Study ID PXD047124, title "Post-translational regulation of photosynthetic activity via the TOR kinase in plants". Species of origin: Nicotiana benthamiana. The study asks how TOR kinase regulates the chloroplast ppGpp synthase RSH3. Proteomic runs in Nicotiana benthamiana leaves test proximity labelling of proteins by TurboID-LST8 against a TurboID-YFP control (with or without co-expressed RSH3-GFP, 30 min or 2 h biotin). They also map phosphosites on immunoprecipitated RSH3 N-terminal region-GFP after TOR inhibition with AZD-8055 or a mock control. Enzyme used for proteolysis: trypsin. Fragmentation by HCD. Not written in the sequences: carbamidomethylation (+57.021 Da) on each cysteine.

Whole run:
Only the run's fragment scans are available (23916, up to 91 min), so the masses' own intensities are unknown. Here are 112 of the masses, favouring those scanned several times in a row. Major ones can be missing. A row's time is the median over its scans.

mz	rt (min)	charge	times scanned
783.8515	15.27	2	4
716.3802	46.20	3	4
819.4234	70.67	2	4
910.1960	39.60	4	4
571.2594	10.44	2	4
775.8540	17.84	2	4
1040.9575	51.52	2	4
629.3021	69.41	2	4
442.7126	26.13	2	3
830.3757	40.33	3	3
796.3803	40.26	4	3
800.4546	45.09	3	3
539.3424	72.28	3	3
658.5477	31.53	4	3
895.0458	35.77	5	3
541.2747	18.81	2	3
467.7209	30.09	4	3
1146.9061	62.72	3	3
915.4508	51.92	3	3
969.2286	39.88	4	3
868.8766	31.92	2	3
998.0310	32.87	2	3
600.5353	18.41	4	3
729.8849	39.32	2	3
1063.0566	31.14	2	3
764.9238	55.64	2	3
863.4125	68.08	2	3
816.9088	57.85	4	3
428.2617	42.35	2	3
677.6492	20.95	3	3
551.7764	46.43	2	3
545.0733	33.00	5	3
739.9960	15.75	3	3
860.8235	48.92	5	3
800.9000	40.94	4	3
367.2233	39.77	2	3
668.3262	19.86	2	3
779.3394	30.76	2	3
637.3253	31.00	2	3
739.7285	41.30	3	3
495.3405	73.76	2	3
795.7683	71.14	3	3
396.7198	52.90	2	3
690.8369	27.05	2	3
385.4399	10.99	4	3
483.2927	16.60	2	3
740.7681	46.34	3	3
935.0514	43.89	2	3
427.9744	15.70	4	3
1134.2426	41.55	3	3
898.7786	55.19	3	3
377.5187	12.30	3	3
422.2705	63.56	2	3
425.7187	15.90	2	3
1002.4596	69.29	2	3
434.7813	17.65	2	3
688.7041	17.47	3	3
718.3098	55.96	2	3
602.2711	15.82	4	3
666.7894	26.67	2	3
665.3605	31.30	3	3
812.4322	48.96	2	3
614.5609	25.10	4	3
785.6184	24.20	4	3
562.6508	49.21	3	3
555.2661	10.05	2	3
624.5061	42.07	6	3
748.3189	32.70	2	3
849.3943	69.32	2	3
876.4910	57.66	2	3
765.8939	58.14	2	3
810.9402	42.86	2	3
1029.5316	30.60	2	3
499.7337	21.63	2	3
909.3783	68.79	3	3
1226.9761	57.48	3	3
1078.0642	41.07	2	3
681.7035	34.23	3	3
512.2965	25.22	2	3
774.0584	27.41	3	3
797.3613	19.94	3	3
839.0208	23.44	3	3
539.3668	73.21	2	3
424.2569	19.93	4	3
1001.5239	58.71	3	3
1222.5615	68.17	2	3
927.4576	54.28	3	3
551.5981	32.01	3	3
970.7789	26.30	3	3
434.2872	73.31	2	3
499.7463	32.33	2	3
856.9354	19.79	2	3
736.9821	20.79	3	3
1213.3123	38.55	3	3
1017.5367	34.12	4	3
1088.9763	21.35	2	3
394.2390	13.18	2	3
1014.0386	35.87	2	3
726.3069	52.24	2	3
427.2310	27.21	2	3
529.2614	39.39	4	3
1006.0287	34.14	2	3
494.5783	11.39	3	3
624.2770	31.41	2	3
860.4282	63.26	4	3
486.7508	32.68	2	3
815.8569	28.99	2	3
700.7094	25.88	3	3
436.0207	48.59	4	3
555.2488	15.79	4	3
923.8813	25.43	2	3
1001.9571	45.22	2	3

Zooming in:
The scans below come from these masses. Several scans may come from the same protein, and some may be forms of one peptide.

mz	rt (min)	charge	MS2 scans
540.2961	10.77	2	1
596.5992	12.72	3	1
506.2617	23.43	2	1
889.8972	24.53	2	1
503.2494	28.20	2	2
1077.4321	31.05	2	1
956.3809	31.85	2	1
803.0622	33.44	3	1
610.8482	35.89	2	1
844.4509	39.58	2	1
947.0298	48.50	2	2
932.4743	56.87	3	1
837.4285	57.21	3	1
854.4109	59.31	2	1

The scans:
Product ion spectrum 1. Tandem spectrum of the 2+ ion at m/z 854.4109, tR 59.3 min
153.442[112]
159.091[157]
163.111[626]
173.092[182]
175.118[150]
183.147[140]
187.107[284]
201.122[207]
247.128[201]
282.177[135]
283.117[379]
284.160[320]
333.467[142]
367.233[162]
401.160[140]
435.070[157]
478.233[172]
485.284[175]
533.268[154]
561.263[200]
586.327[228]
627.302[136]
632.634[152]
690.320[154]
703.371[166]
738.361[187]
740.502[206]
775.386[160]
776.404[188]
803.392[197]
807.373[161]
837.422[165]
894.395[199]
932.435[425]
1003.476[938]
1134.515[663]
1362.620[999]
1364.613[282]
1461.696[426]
Likeliest peptide: KSMVDELEAMLDVID (prob. 0.99)
Source protein: BAG family molecular chaperone regulator 7 (LOC104242761, A0A1U7XVV9, Nicotiana sylvestris)
Ions assigned: b12 at 1362.620, b9 at 1003.476, b10 at 1134.515, b13 at 1461.696, b8 at 932.435, y2 at 247.128, b5 at 561.263, b7 at 803.392, b6 at 690.320

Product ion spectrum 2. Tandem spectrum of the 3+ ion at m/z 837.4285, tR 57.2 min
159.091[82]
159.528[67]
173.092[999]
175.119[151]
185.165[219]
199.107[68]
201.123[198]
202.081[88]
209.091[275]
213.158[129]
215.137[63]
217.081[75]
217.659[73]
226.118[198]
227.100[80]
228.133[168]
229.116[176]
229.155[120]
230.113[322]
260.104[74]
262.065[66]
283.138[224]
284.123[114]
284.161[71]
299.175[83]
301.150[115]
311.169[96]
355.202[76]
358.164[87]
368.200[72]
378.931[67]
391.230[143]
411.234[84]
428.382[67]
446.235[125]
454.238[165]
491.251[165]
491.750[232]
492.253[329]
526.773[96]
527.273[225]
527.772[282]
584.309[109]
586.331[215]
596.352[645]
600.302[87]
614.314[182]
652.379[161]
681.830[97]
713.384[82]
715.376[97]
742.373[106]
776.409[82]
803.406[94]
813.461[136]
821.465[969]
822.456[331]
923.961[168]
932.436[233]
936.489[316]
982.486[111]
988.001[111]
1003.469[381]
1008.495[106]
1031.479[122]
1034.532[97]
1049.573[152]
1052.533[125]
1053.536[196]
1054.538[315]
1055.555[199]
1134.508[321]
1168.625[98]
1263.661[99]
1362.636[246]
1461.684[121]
Relative to scan 1, this peptide measures about 802.46 Da heavier. The peaks in common include that scan's b7, b8, b9, b10, b12 and b13. Shifted by that mass: that scan's y2 to 1049.573 (y10 here).
Likeliest peptide: KSMVDELEAMLDVIDPQPGGRPI (prob. 0.99)
Source protein: BAG family molecular chaperone regulator 7 (LOC104242761, A0A1U7XVV9, Nicotiana sylvestris)
Ions assigned: y8 at 821.465, y6 at 596.352, b9 at 1003.469, b10 at 1134.508, y9 at 936.489, b12 at 1362.636, b8 at 932.436, internal QPG at 283.138, y10 at 1049.573, b4 at 446.235, b13 at 1461.684, y2 at 229.155, y12 at 1263.661, b12++ at 681.830, b7 at 803.406, y8++ at 411.234, b2-NH3 at 199.107

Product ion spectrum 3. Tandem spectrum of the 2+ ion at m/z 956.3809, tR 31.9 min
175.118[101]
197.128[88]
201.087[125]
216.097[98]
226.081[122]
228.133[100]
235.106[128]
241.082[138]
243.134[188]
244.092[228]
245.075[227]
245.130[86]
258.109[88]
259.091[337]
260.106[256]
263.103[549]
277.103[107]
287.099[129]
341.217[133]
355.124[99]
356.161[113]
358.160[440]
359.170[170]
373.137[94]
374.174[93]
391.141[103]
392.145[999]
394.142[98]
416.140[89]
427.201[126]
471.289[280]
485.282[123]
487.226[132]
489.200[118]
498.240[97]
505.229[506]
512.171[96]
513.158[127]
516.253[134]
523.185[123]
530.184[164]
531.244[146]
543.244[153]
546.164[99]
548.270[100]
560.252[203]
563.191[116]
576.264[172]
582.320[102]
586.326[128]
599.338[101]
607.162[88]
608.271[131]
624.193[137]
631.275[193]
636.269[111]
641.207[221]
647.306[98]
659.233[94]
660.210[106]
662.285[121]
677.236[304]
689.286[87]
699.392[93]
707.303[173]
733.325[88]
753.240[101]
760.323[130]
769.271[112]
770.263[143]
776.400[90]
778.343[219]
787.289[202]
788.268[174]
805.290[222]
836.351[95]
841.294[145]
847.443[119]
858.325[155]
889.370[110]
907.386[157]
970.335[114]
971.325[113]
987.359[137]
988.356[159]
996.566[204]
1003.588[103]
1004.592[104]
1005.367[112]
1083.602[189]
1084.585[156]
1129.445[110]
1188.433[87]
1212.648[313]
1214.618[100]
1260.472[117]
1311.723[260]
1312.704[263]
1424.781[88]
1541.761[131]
Likeliest peptide: FDELMAAEAEQNGDNEE (prob. 0.99)
Source protein: Uncharacterized protein At2g34160-like (LOC104222383, A0A1U7VVT8, Nicotiana sylvestris)
Ions assigned: b3 at 392.145, b2 at 263.103, b4 at 505.229, internal DEL at 358.160, y2-H2O at 259.091, y6 at 677.236, y7 at 805.290, b7 at 778.343, y7-H2O at 787.289, y7-NH3 at 788.268, b6 at 707.303, y9-NH3 at 988.356, b8 at 907.386, y9-H2O at 987.359, a5 at 608.271, internal NGD at 287.099, a2 at 235.106, internal DELM at 489.200, y5 at 563.191, internal ELM-H2O at 356.161, y9 at 1005.367, b5 at 636.269, b8-H2O at 889.370, y2 at 277.103, y6-NH3 at 660.210, y3 at 391.141, y5-NH3 at 546.164, y3-H2O at 373.137, internal ELM at 374.174, internal GDNE at 416.140, y11-NH3 at 1188.433

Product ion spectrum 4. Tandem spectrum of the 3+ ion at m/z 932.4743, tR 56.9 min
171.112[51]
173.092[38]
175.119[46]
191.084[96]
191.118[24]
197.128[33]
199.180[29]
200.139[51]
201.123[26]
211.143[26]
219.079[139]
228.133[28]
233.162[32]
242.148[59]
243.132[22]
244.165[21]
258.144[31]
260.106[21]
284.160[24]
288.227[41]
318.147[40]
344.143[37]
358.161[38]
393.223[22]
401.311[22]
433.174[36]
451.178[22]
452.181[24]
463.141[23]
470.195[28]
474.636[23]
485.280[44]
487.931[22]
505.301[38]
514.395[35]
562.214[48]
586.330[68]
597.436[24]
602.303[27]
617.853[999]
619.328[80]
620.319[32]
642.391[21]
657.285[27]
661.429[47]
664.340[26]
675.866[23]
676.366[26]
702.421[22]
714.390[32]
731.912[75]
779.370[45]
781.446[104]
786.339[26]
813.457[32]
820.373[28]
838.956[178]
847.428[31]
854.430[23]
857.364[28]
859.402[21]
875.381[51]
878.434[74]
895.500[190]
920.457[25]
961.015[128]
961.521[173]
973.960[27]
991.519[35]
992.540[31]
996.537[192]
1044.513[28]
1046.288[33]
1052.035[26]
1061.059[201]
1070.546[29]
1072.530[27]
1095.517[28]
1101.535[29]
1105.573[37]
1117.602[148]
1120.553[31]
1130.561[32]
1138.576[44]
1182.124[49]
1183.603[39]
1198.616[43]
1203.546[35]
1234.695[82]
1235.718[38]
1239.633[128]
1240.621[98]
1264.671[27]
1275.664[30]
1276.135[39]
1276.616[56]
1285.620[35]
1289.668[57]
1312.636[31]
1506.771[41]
Likeliest peptide: SMVDELEAMLDVIDPQPGGRPISVAR (prob. 0.99)
Source protein: BAG family molecular chaperone regulator 7 (LOC104242761, A0A1U7XVV9, Nicotiana sylvestris)
Ions assigned: y12++ at 617.853, y20++ at 1061.059, y19++ at 996.537, y17++ at 895.500, y16++ at 838.956, y18++ isotope at 961.521, y21++ at 1117.602, b2 at 219.079, y18++ at 961.015, y23++ at 1239.633, y15++ at 781.446, a2 at 191.084, y12 at 1234.695, y14++ at 731.912, b8 at 875.381, internal VA at 171.112, y22++ at 1182.124, b5 at 562.214, y1 at 175.119, b3 at 318.147, internal DEL at 358.161, y10++ at 505.301, internal VDE at 344.143, b4 at 433.174, internal SVA at 258.144, b8-H2O at 857.364, b6-H2O at 657.285, internal PI at 211.143, internal IS at 201.123, b7-H2O at 786.339, internal EL at 243.132, y6 at 642.391

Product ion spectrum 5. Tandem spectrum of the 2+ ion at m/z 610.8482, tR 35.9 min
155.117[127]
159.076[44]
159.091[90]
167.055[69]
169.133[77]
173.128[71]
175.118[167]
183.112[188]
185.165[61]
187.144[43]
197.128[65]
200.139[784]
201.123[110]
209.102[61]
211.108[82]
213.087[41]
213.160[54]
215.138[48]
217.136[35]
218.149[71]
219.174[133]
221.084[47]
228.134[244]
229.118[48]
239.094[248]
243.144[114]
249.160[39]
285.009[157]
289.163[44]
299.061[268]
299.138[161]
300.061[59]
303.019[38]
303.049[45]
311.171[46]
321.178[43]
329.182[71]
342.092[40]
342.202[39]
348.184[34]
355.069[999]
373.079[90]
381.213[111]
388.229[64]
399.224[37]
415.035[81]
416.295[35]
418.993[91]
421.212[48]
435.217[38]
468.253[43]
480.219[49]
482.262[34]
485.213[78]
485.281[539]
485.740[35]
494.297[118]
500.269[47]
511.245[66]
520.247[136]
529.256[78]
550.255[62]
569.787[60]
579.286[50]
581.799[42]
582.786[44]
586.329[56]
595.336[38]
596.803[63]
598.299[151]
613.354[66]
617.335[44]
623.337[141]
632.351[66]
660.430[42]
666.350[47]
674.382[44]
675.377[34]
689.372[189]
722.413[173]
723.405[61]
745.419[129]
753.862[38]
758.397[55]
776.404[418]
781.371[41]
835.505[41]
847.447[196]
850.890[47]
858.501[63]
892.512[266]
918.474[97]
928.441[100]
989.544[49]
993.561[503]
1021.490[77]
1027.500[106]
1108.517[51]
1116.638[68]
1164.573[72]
Likeliest peptide: NLTGLVELYAK (prob. 0.99)
Source protein: Sucrose synthase (LOC104239665, A0A1U7XSQ6, Nicotiana sylvestris)
Ions assigned: a2 at 200.139, y9 at 993.561, y8 at 892.512, b2 at 228.134, y6 at 722.413, y5 at 623.337, y4 at 494.297, y3 at 381.213, y2-NH3 at 201.123, b2-NH3 at 211.108, y2 at 218.149, b3 at 329.182, b3-H2O at 311.171, internal LVE at 342.202, internal GLVE at 399.224, b5-NH3 at 482.262

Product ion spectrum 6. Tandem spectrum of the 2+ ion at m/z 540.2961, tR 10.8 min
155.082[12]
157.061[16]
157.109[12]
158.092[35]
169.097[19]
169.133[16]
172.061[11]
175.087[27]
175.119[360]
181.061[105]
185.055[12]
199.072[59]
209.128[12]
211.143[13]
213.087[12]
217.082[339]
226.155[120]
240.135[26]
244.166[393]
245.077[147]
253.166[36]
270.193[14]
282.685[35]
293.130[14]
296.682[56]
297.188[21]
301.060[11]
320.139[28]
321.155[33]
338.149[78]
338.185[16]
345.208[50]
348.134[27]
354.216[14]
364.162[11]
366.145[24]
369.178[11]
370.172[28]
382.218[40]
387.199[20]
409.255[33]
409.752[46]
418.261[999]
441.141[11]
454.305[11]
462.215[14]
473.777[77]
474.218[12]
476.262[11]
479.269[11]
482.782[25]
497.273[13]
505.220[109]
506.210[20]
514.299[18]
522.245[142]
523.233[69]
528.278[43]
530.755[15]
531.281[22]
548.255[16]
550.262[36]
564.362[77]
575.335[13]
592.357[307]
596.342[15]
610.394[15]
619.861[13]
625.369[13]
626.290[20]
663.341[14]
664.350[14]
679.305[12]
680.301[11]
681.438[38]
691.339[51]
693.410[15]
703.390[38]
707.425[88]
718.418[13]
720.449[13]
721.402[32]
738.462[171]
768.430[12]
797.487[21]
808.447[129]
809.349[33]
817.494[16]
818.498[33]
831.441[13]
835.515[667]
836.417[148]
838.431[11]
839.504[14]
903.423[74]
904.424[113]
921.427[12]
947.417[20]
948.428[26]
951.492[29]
Likeliest peptide: DEPGARPIPK (prob. 0.99)
Source protein: Uncharacterized protein At2g34160-like (LOC104222383, A0A1U7VVT8, Nicotiana sylvestris)
Ions assigned: y8++ at 418.261, y8 at 835.515, y2 at 244.166, a2 at 217.082, internal PGARPI at 592.357, y7 at 738.462, b2 at 245.077, y2-H2O at 226.155, y9-H2O++ at 473.777, y8-NH3++ at 409.752, internal PGAR at 382.218, y6 at 681.438, y9++ at 482.782, b6 at 626.290, internal PI at 211.143, internal PG at 155.082, internal PGARP at 479.269, y4 at 454.305

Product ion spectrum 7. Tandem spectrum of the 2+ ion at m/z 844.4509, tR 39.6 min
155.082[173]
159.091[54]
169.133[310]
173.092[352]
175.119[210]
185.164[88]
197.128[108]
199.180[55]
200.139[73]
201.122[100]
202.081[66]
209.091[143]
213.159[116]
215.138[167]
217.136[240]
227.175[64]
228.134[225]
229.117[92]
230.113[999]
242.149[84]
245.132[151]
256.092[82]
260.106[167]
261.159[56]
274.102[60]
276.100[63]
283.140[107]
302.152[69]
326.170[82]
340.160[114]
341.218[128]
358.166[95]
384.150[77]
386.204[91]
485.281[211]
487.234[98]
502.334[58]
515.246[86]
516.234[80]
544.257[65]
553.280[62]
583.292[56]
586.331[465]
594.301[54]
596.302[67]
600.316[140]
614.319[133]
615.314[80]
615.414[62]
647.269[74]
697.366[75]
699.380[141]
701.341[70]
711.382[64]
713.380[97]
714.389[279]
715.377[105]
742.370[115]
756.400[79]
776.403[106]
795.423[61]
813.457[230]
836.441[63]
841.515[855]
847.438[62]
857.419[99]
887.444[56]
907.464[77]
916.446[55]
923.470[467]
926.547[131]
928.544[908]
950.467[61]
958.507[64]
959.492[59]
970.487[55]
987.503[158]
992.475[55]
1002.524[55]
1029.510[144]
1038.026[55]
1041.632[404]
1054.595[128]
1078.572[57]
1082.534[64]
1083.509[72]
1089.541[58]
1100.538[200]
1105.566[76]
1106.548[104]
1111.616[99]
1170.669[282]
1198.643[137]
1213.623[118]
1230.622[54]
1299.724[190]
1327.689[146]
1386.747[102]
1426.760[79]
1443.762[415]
Likeliest peptide: LMGSEELSPELTILR (prob. 0.99)
Source protein: LOW QUALITY PROTEIN: protein transport protein SEC31 homolog B-like (LOC107774522, A0A1S3YC29, Nicotiana tabacum)
Ions assigned: y8 at 928.544, y7 at 841.515, y13 at 1443.762, y9 at 1041.632, y10 at 1170.669, a2 at 217.136, y1 at 175.119, y11 at 1299.724, b2 at 245.132, y12 at 1386.747, y13-H2O++ at 713.380, internal GSE-H2O at 256.092, b6 at 647.269, b3 at 302.152, internal MGS at 276.100, y5 at 615.414, internal GSE at 274.102, y4 at 502.334

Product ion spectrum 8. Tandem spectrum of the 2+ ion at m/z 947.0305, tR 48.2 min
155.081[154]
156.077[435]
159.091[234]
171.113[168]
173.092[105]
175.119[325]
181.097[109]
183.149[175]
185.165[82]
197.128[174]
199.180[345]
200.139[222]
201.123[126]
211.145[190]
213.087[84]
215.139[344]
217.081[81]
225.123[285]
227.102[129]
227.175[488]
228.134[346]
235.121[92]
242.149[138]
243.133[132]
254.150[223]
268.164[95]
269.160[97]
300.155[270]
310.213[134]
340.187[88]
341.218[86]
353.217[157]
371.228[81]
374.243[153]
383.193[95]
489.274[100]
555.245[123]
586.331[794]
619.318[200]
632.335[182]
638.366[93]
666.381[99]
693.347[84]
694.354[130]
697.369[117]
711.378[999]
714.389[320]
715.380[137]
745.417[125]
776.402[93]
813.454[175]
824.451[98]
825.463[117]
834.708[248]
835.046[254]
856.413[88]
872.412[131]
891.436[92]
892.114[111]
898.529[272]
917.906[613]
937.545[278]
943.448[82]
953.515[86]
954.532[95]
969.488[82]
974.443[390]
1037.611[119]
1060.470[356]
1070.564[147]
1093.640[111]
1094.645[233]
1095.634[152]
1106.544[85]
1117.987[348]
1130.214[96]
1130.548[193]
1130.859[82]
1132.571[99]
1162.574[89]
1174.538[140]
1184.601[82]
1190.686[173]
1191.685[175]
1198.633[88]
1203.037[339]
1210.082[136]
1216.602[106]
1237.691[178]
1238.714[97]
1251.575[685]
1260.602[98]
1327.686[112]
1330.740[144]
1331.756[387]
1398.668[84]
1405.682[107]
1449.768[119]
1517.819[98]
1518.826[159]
Likeliest peptide: unassigned

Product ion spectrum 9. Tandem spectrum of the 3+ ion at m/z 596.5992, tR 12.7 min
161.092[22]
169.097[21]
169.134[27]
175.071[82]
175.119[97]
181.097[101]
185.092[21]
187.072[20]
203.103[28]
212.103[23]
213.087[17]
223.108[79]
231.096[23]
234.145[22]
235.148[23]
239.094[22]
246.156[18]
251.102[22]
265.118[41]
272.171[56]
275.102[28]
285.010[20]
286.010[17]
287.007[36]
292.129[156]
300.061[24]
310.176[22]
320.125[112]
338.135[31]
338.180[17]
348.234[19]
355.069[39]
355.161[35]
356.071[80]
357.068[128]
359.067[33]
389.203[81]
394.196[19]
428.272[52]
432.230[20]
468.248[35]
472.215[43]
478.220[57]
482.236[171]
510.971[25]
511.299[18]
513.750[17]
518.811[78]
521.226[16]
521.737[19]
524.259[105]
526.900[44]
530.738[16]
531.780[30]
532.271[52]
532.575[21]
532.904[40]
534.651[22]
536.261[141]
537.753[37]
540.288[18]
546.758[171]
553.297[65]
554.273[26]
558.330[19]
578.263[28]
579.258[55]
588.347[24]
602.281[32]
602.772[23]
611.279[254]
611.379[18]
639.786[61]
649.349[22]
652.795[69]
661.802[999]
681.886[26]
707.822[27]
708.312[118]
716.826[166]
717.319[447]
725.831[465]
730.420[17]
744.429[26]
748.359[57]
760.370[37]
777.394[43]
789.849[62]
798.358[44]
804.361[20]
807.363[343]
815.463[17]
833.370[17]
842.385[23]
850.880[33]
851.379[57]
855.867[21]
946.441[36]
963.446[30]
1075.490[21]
Likeliest peptide: SSYQTEEGEGYERPR (prob. 0.99)
Source protein: Uncharacterized protein At5g39570 (LOC104230621, A0A1U7X5M6, Nicotiana sylvestris)
Ions assigned: y11++ at 661.802, y12++ at 725.831, y12-NH3++ at 717.319, y13++ at 807.363, y10++ at 611.279, y9++ at 546.758, y8++ at 482.236, y12-H2O++ at 716.826, internal YQ at 292.129, b3-H2O at 320.125, y1 at 175.119, b2 at 175.071, y6++ at 389.203, internal SY-CO at 223.108, y11-H2O++ at 652.795, y14++ isotope at 851.379, y2 at 272.171, y3 at 428.272, y13-H2O++ at 798.358, y6 at 777.394, y6-NH3 at 760.370, y9-H2O++ at 537.753, y8-NH3 at 946.441, y14++ at 850.880, b3 at 338.135, internal TE-CO at 203.103, internal TE at 231.096, internal SY at 251.102, y9-NH3 at 1075.490, internal EG at 187.072, y4-NH3 at 540.288, internal TE-H2O at 213.087

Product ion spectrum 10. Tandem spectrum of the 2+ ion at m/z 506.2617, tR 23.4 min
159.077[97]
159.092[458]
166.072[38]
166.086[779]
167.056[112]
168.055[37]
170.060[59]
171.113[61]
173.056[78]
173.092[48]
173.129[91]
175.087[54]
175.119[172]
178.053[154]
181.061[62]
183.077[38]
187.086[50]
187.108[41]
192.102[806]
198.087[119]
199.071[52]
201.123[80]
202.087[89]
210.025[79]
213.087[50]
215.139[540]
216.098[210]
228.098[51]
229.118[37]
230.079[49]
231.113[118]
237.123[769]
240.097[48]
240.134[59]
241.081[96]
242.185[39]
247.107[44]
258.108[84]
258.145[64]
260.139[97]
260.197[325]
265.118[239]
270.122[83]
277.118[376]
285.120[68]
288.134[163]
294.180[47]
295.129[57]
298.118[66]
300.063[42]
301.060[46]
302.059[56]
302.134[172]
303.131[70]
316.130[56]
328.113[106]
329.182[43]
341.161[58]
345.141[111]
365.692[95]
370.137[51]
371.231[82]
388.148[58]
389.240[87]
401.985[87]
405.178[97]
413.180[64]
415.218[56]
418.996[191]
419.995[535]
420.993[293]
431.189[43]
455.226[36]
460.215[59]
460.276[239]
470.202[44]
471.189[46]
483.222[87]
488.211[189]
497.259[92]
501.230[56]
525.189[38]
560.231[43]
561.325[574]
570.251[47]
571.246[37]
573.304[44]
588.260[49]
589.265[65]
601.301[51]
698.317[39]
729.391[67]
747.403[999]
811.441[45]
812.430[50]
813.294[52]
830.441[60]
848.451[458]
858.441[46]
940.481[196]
Likeliest peptide: YTWTAEIK (prob. 0.99)
Source protein: BAG family molecular chaperone regulator 7 (LOC104242761, A0A1U7XVV9, Nicotiana sylvestris)
Ions assigned: y6 at 747.403, a2 at 237.123, y5 at 561.325, W immonium at 159.092, y7 at 848.451, y2 at 260.197, y4 at 460.276, b2 at 265.118, internal WTAE at 488.211, internal TAE at 302.134, y6-NH3++ at 365.692, precursor-H2O++ at 497.259, y3 at 389.240, y3-H2O at 371.231, y6-H2O at 729.391, y7-H2O at 830.441, internal TAEI at 415.218, b2-H2O at 247.107, y2-H2O at 242.185

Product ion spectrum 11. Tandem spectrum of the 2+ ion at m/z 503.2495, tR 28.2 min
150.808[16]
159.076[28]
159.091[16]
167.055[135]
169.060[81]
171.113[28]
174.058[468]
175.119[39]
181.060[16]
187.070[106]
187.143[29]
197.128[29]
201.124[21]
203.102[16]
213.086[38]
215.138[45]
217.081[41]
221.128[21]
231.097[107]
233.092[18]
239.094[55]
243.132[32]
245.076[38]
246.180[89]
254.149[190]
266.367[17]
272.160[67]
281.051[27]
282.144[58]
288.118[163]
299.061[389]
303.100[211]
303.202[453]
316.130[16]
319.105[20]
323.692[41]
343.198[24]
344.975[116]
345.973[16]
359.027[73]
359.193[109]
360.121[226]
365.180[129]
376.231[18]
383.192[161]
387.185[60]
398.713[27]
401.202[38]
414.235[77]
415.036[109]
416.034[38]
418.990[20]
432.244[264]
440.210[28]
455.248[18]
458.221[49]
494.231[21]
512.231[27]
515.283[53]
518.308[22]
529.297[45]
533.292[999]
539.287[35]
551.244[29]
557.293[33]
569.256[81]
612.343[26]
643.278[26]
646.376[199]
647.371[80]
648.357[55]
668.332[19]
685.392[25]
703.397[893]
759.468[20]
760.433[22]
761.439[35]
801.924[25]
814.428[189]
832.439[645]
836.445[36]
Likeliest peptide: (ac)-MEGITEGVK (prob. 0.99)
Source protein: Uncharacterized protein At2g34160-like (LOC104222383, A0A1U7VVT8, Nicotiana sylvestris)
Ions assigned: y5 at 533.292, y7 at 703.397, y8 at 832.439, b1 at 174.058, y3 at 303.202, y4 at 432.244, b3 at 360.121, b2 at 303.100, y6 at 646.376, internal GIT-H2O at 254.149, y8-H2O at 814.428, internal TEG at 288.118, internal TE at 231.097, internal EG at 187.070, y2 at 246.180, internal EG-H2O at 169.060, y4-H2O at 414.235, internal GIT at 272.160, internal TEGV at 387.185, y5-H2O at 515.283, internal IT at 215.138, y6++ at 323.692, internal TE-H2O at 213.086, internal EGIT at 401.202, internal IT-H2O at 197.128, internal IT-CO at 187.143, internal GI at 171.113, internal EG-CO at 159.076, y7-H2O at 685.392, y7-H2O++ at 343.198, internal TE-CO at 203.102

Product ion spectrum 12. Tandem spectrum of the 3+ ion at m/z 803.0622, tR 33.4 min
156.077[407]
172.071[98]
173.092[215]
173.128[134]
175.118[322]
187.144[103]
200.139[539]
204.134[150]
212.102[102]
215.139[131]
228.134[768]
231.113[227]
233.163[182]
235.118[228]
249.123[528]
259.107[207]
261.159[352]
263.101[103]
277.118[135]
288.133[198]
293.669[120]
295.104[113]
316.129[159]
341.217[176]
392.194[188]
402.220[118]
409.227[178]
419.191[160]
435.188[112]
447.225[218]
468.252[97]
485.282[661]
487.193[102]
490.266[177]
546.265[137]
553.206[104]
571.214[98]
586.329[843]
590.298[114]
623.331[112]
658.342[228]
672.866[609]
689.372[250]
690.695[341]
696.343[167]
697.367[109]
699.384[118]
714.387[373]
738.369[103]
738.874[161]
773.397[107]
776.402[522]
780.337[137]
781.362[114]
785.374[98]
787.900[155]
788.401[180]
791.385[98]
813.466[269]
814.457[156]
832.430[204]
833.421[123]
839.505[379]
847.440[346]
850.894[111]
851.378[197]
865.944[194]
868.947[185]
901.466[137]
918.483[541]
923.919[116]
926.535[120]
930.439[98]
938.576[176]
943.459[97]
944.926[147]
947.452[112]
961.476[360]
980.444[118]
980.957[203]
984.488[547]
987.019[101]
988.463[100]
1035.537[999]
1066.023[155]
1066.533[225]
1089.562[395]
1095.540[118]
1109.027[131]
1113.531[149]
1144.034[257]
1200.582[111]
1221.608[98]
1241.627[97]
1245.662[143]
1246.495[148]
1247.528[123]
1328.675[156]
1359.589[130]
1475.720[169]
Likeliest peptide: EFGNGTAGVVFSKEPNNLYNLH (prob. 0.99)
Source protein: 60S ribosomal protein L28-1-like (LOC104231253, A0A1U7WYY1, Nicotiana sylvestris)
Ions assigned: y8 at 984.488, a2 at 249.123, y1 at 156.077, y20++ isotope at 1066.533, b2-H2O at 259.107, y15++ at 865.944, y13++ isotope at 788.401, y12 at 1475.720, y12++ isotope at 738.874, b3-H2O at 316.129, y20++ at 1066.023, y13++ at 787.900, y9 at 1113.531, y4 at 546.265, y16++ at 901.466, b2 at 277.118, y6 at 773.397, y12++ at 738.369, b5-H2O at 487.193, y10 at 1241.627

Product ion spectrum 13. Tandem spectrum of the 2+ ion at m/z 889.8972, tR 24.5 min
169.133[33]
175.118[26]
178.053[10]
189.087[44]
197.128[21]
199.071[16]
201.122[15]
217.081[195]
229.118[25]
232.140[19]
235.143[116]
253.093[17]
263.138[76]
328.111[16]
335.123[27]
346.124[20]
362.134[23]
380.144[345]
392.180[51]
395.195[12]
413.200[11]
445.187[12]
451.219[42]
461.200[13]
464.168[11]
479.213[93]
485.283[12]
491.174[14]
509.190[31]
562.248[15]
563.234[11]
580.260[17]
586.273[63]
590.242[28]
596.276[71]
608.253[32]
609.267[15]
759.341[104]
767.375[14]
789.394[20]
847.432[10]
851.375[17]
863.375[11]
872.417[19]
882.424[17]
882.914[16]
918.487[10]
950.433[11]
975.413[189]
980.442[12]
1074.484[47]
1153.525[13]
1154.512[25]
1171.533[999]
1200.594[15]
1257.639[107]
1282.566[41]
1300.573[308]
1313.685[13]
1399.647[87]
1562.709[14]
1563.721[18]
Likeliest peptide: SEYVEPVSEYGSGYGR (prob. 0.99)
Source protein: a variant or close relative of Uncharacterized protein At5g39570 (LOC104230621, A0A1U7X5M6, Nicotiana sylvestris)
Ions assigned: y11 at 1171.533, b3 at 380.144, y12 at 1300.573, b2 at 217.081, y9 at 975.413, internal YV-CO at 235.143, y7 at 759.341, b4 at 479.213, y13 at 1399.647, internal YV at 263.138, y6 at 596.276, y11++ at 586.273, internal EYV at 392.180, y10 at 1074.484, a2 at 189.087, a4 at 451.219, y12-H2O at 1282.566, internal PV-CO at 169.133, b5 at 608.253, b5-H2O at 590.242, y1 at 175.118, y11-NH3 at 1154.512, internal VE at 229.118, b3-H2O at 362.134, internal PV at 197.128, y2 at 232.140, y14 isotope at 1563.721, a5 at 580.260, b2-H2O at 199.071, internal VE-CO at 201.122, y14 at 1562.709, y11-H2O at 1153.525, b4-H2O at 461.200, internal EPVS at 413.200

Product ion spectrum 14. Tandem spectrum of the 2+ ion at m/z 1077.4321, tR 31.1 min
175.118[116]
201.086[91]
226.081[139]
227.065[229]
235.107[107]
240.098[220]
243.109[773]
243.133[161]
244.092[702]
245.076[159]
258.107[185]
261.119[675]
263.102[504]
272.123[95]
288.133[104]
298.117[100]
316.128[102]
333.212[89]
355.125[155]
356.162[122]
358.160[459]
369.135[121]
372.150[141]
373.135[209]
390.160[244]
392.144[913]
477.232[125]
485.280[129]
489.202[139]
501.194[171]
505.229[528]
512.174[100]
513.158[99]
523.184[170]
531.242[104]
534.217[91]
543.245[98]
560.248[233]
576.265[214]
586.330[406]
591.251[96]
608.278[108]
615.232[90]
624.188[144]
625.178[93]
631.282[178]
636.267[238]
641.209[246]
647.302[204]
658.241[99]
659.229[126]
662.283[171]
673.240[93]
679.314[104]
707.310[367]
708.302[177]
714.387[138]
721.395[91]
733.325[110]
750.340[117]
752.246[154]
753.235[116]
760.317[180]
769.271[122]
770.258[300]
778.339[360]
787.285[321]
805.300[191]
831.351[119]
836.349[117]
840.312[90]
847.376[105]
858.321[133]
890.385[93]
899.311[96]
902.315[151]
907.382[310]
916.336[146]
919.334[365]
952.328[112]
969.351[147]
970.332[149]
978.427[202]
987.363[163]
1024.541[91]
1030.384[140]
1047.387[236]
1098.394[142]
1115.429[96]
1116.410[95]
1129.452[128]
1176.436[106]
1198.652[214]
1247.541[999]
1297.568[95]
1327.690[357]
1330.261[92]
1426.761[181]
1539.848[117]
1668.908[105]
Compared with scan 3, this peptide measures about 242.10 Da heavier. Shared peaks include scan 3's b2, b3, b4, b5, b6, b7 and b8. Moved by the same mass: that scan's y5 to 805.300 (y7 here), y6 to 919.334 (y8 here), y7 to 1047.387 (y9 here).
Likeliest peptide: FDELMAAEAEQNGDNEEQN (prob. 0.99)
Source protein: Uncharacterized protein At2g34160-like (LOC104222383, A0A1U7VVT8, Nicotiana sylvestris)
Ions assigned: b3 at 392.144, y2-H2O at 243.109, y2-NH3 at 244.092, y2 at 261.119, b4 at 505.229, b2 at 263.102, internal DEL at 358.160, b6 at 707.310, y8 at 919.334, b7 at 778.339, y7-H2O at 787.285, b8 at 907.382, y3 at 390.160, b5 at 636.267, y9 at 1047.387, y3-NH3 at 373.135, b9 at 978.427, y7 at 805.300, y4-H2O at 501.194, y8-NH3 at 902.315, y3-H2O at 372.150, internal DELM at 489.202, a4 at 477.232, a2 at 235.107, y10 at 1176.436, a6 at 679.314, internal AAE at 272.123, y5-H2O at 615.232

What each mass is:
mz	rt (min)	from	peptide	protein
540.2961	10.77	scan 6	DEPGARPIPK	Uncharacterized protein At2g34160-like (A0A1U7VVT8)
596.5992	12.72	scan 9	SSYQTEEGEGYERPR	Uncharacterized protein At5g39570 (A0A1U7X5M6)
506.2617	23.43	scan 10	YTWTAEIK	BAG family molecular chaperone regulator 7 (A0A1U7XVV9)
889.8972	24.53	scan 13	SEYVEPVSEYGSGYGR	a variant or close relative of Uncharacterized protein At5g39570 (A0A1U7X5M6)
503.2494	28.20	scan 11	(ac)-MEGITEGVK	Uncharacterized protein At2g34160-like (A0A1U7VVT8)
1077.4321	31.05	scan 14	FDELMAAEAEQNGDNEEQN	Uncharacterized protein At2g34160-like (A0A1U7VVT8)
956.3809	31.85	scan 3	FDELMAAEAEQNGDNEE	Uncharacterized protein At2g34160-like (A0A1U7VVT8)
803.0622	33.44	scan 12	EFGNGTAGVVFSKEPNNLYNLH	60S ribosomal protein L28-1-like (A0A1U7WYY1)
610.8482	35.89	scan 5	NLTGLVELYAK	Sucrose synthase (A0A1U7XSQ6)
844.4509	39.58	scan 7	LMGSEELSPELTILR	LOW QUALITY PROTEIN: protein transport protein SEC31 homolog B-like (A0A1S3YC29)
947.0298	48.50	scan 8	unassigned	-
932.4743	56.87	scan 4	SMVDELEAMLDVIDPQPGGRPISVAR	BAG family molecular chaperone regulator 7 (A0A1U7XVV9)
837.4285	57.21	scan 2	KSMVDELEAMLDVIDPQPGGRPI	BAG family molecular chaperone regulator 7 (A0A1U7XVV9)
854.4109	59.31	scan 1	KSMVDELEAMLDVID	BAG family molecular chaperone regulator 7 (A0A1U7XVV9)

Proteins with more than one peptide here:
- Scans 1, 2, 4 and 10: 4 peptides of BAG family molecular chaperone regulator 7 (LOC104242761, A0A1U7XVV9, Nicotiana sylvestris). These scans cover residues 132-139 and 342-368 of its 407 residues.
- Scans 3, 6, 11 and 14: 4 peptides of Uncharacterized protein At2g34160-like (LOC104222383, A0A1U7VVT8, Nicotiana sylvestris). These scans cover residues 1-9, 87-96 and 109-127 of its 127 residues.
- Scans 9 and 13: 2 peptides of Uncharacterized protein At5g39570 (LOC104230621, A0A1U7X5M6, Nicotiana sylvestris) or of its close relatives.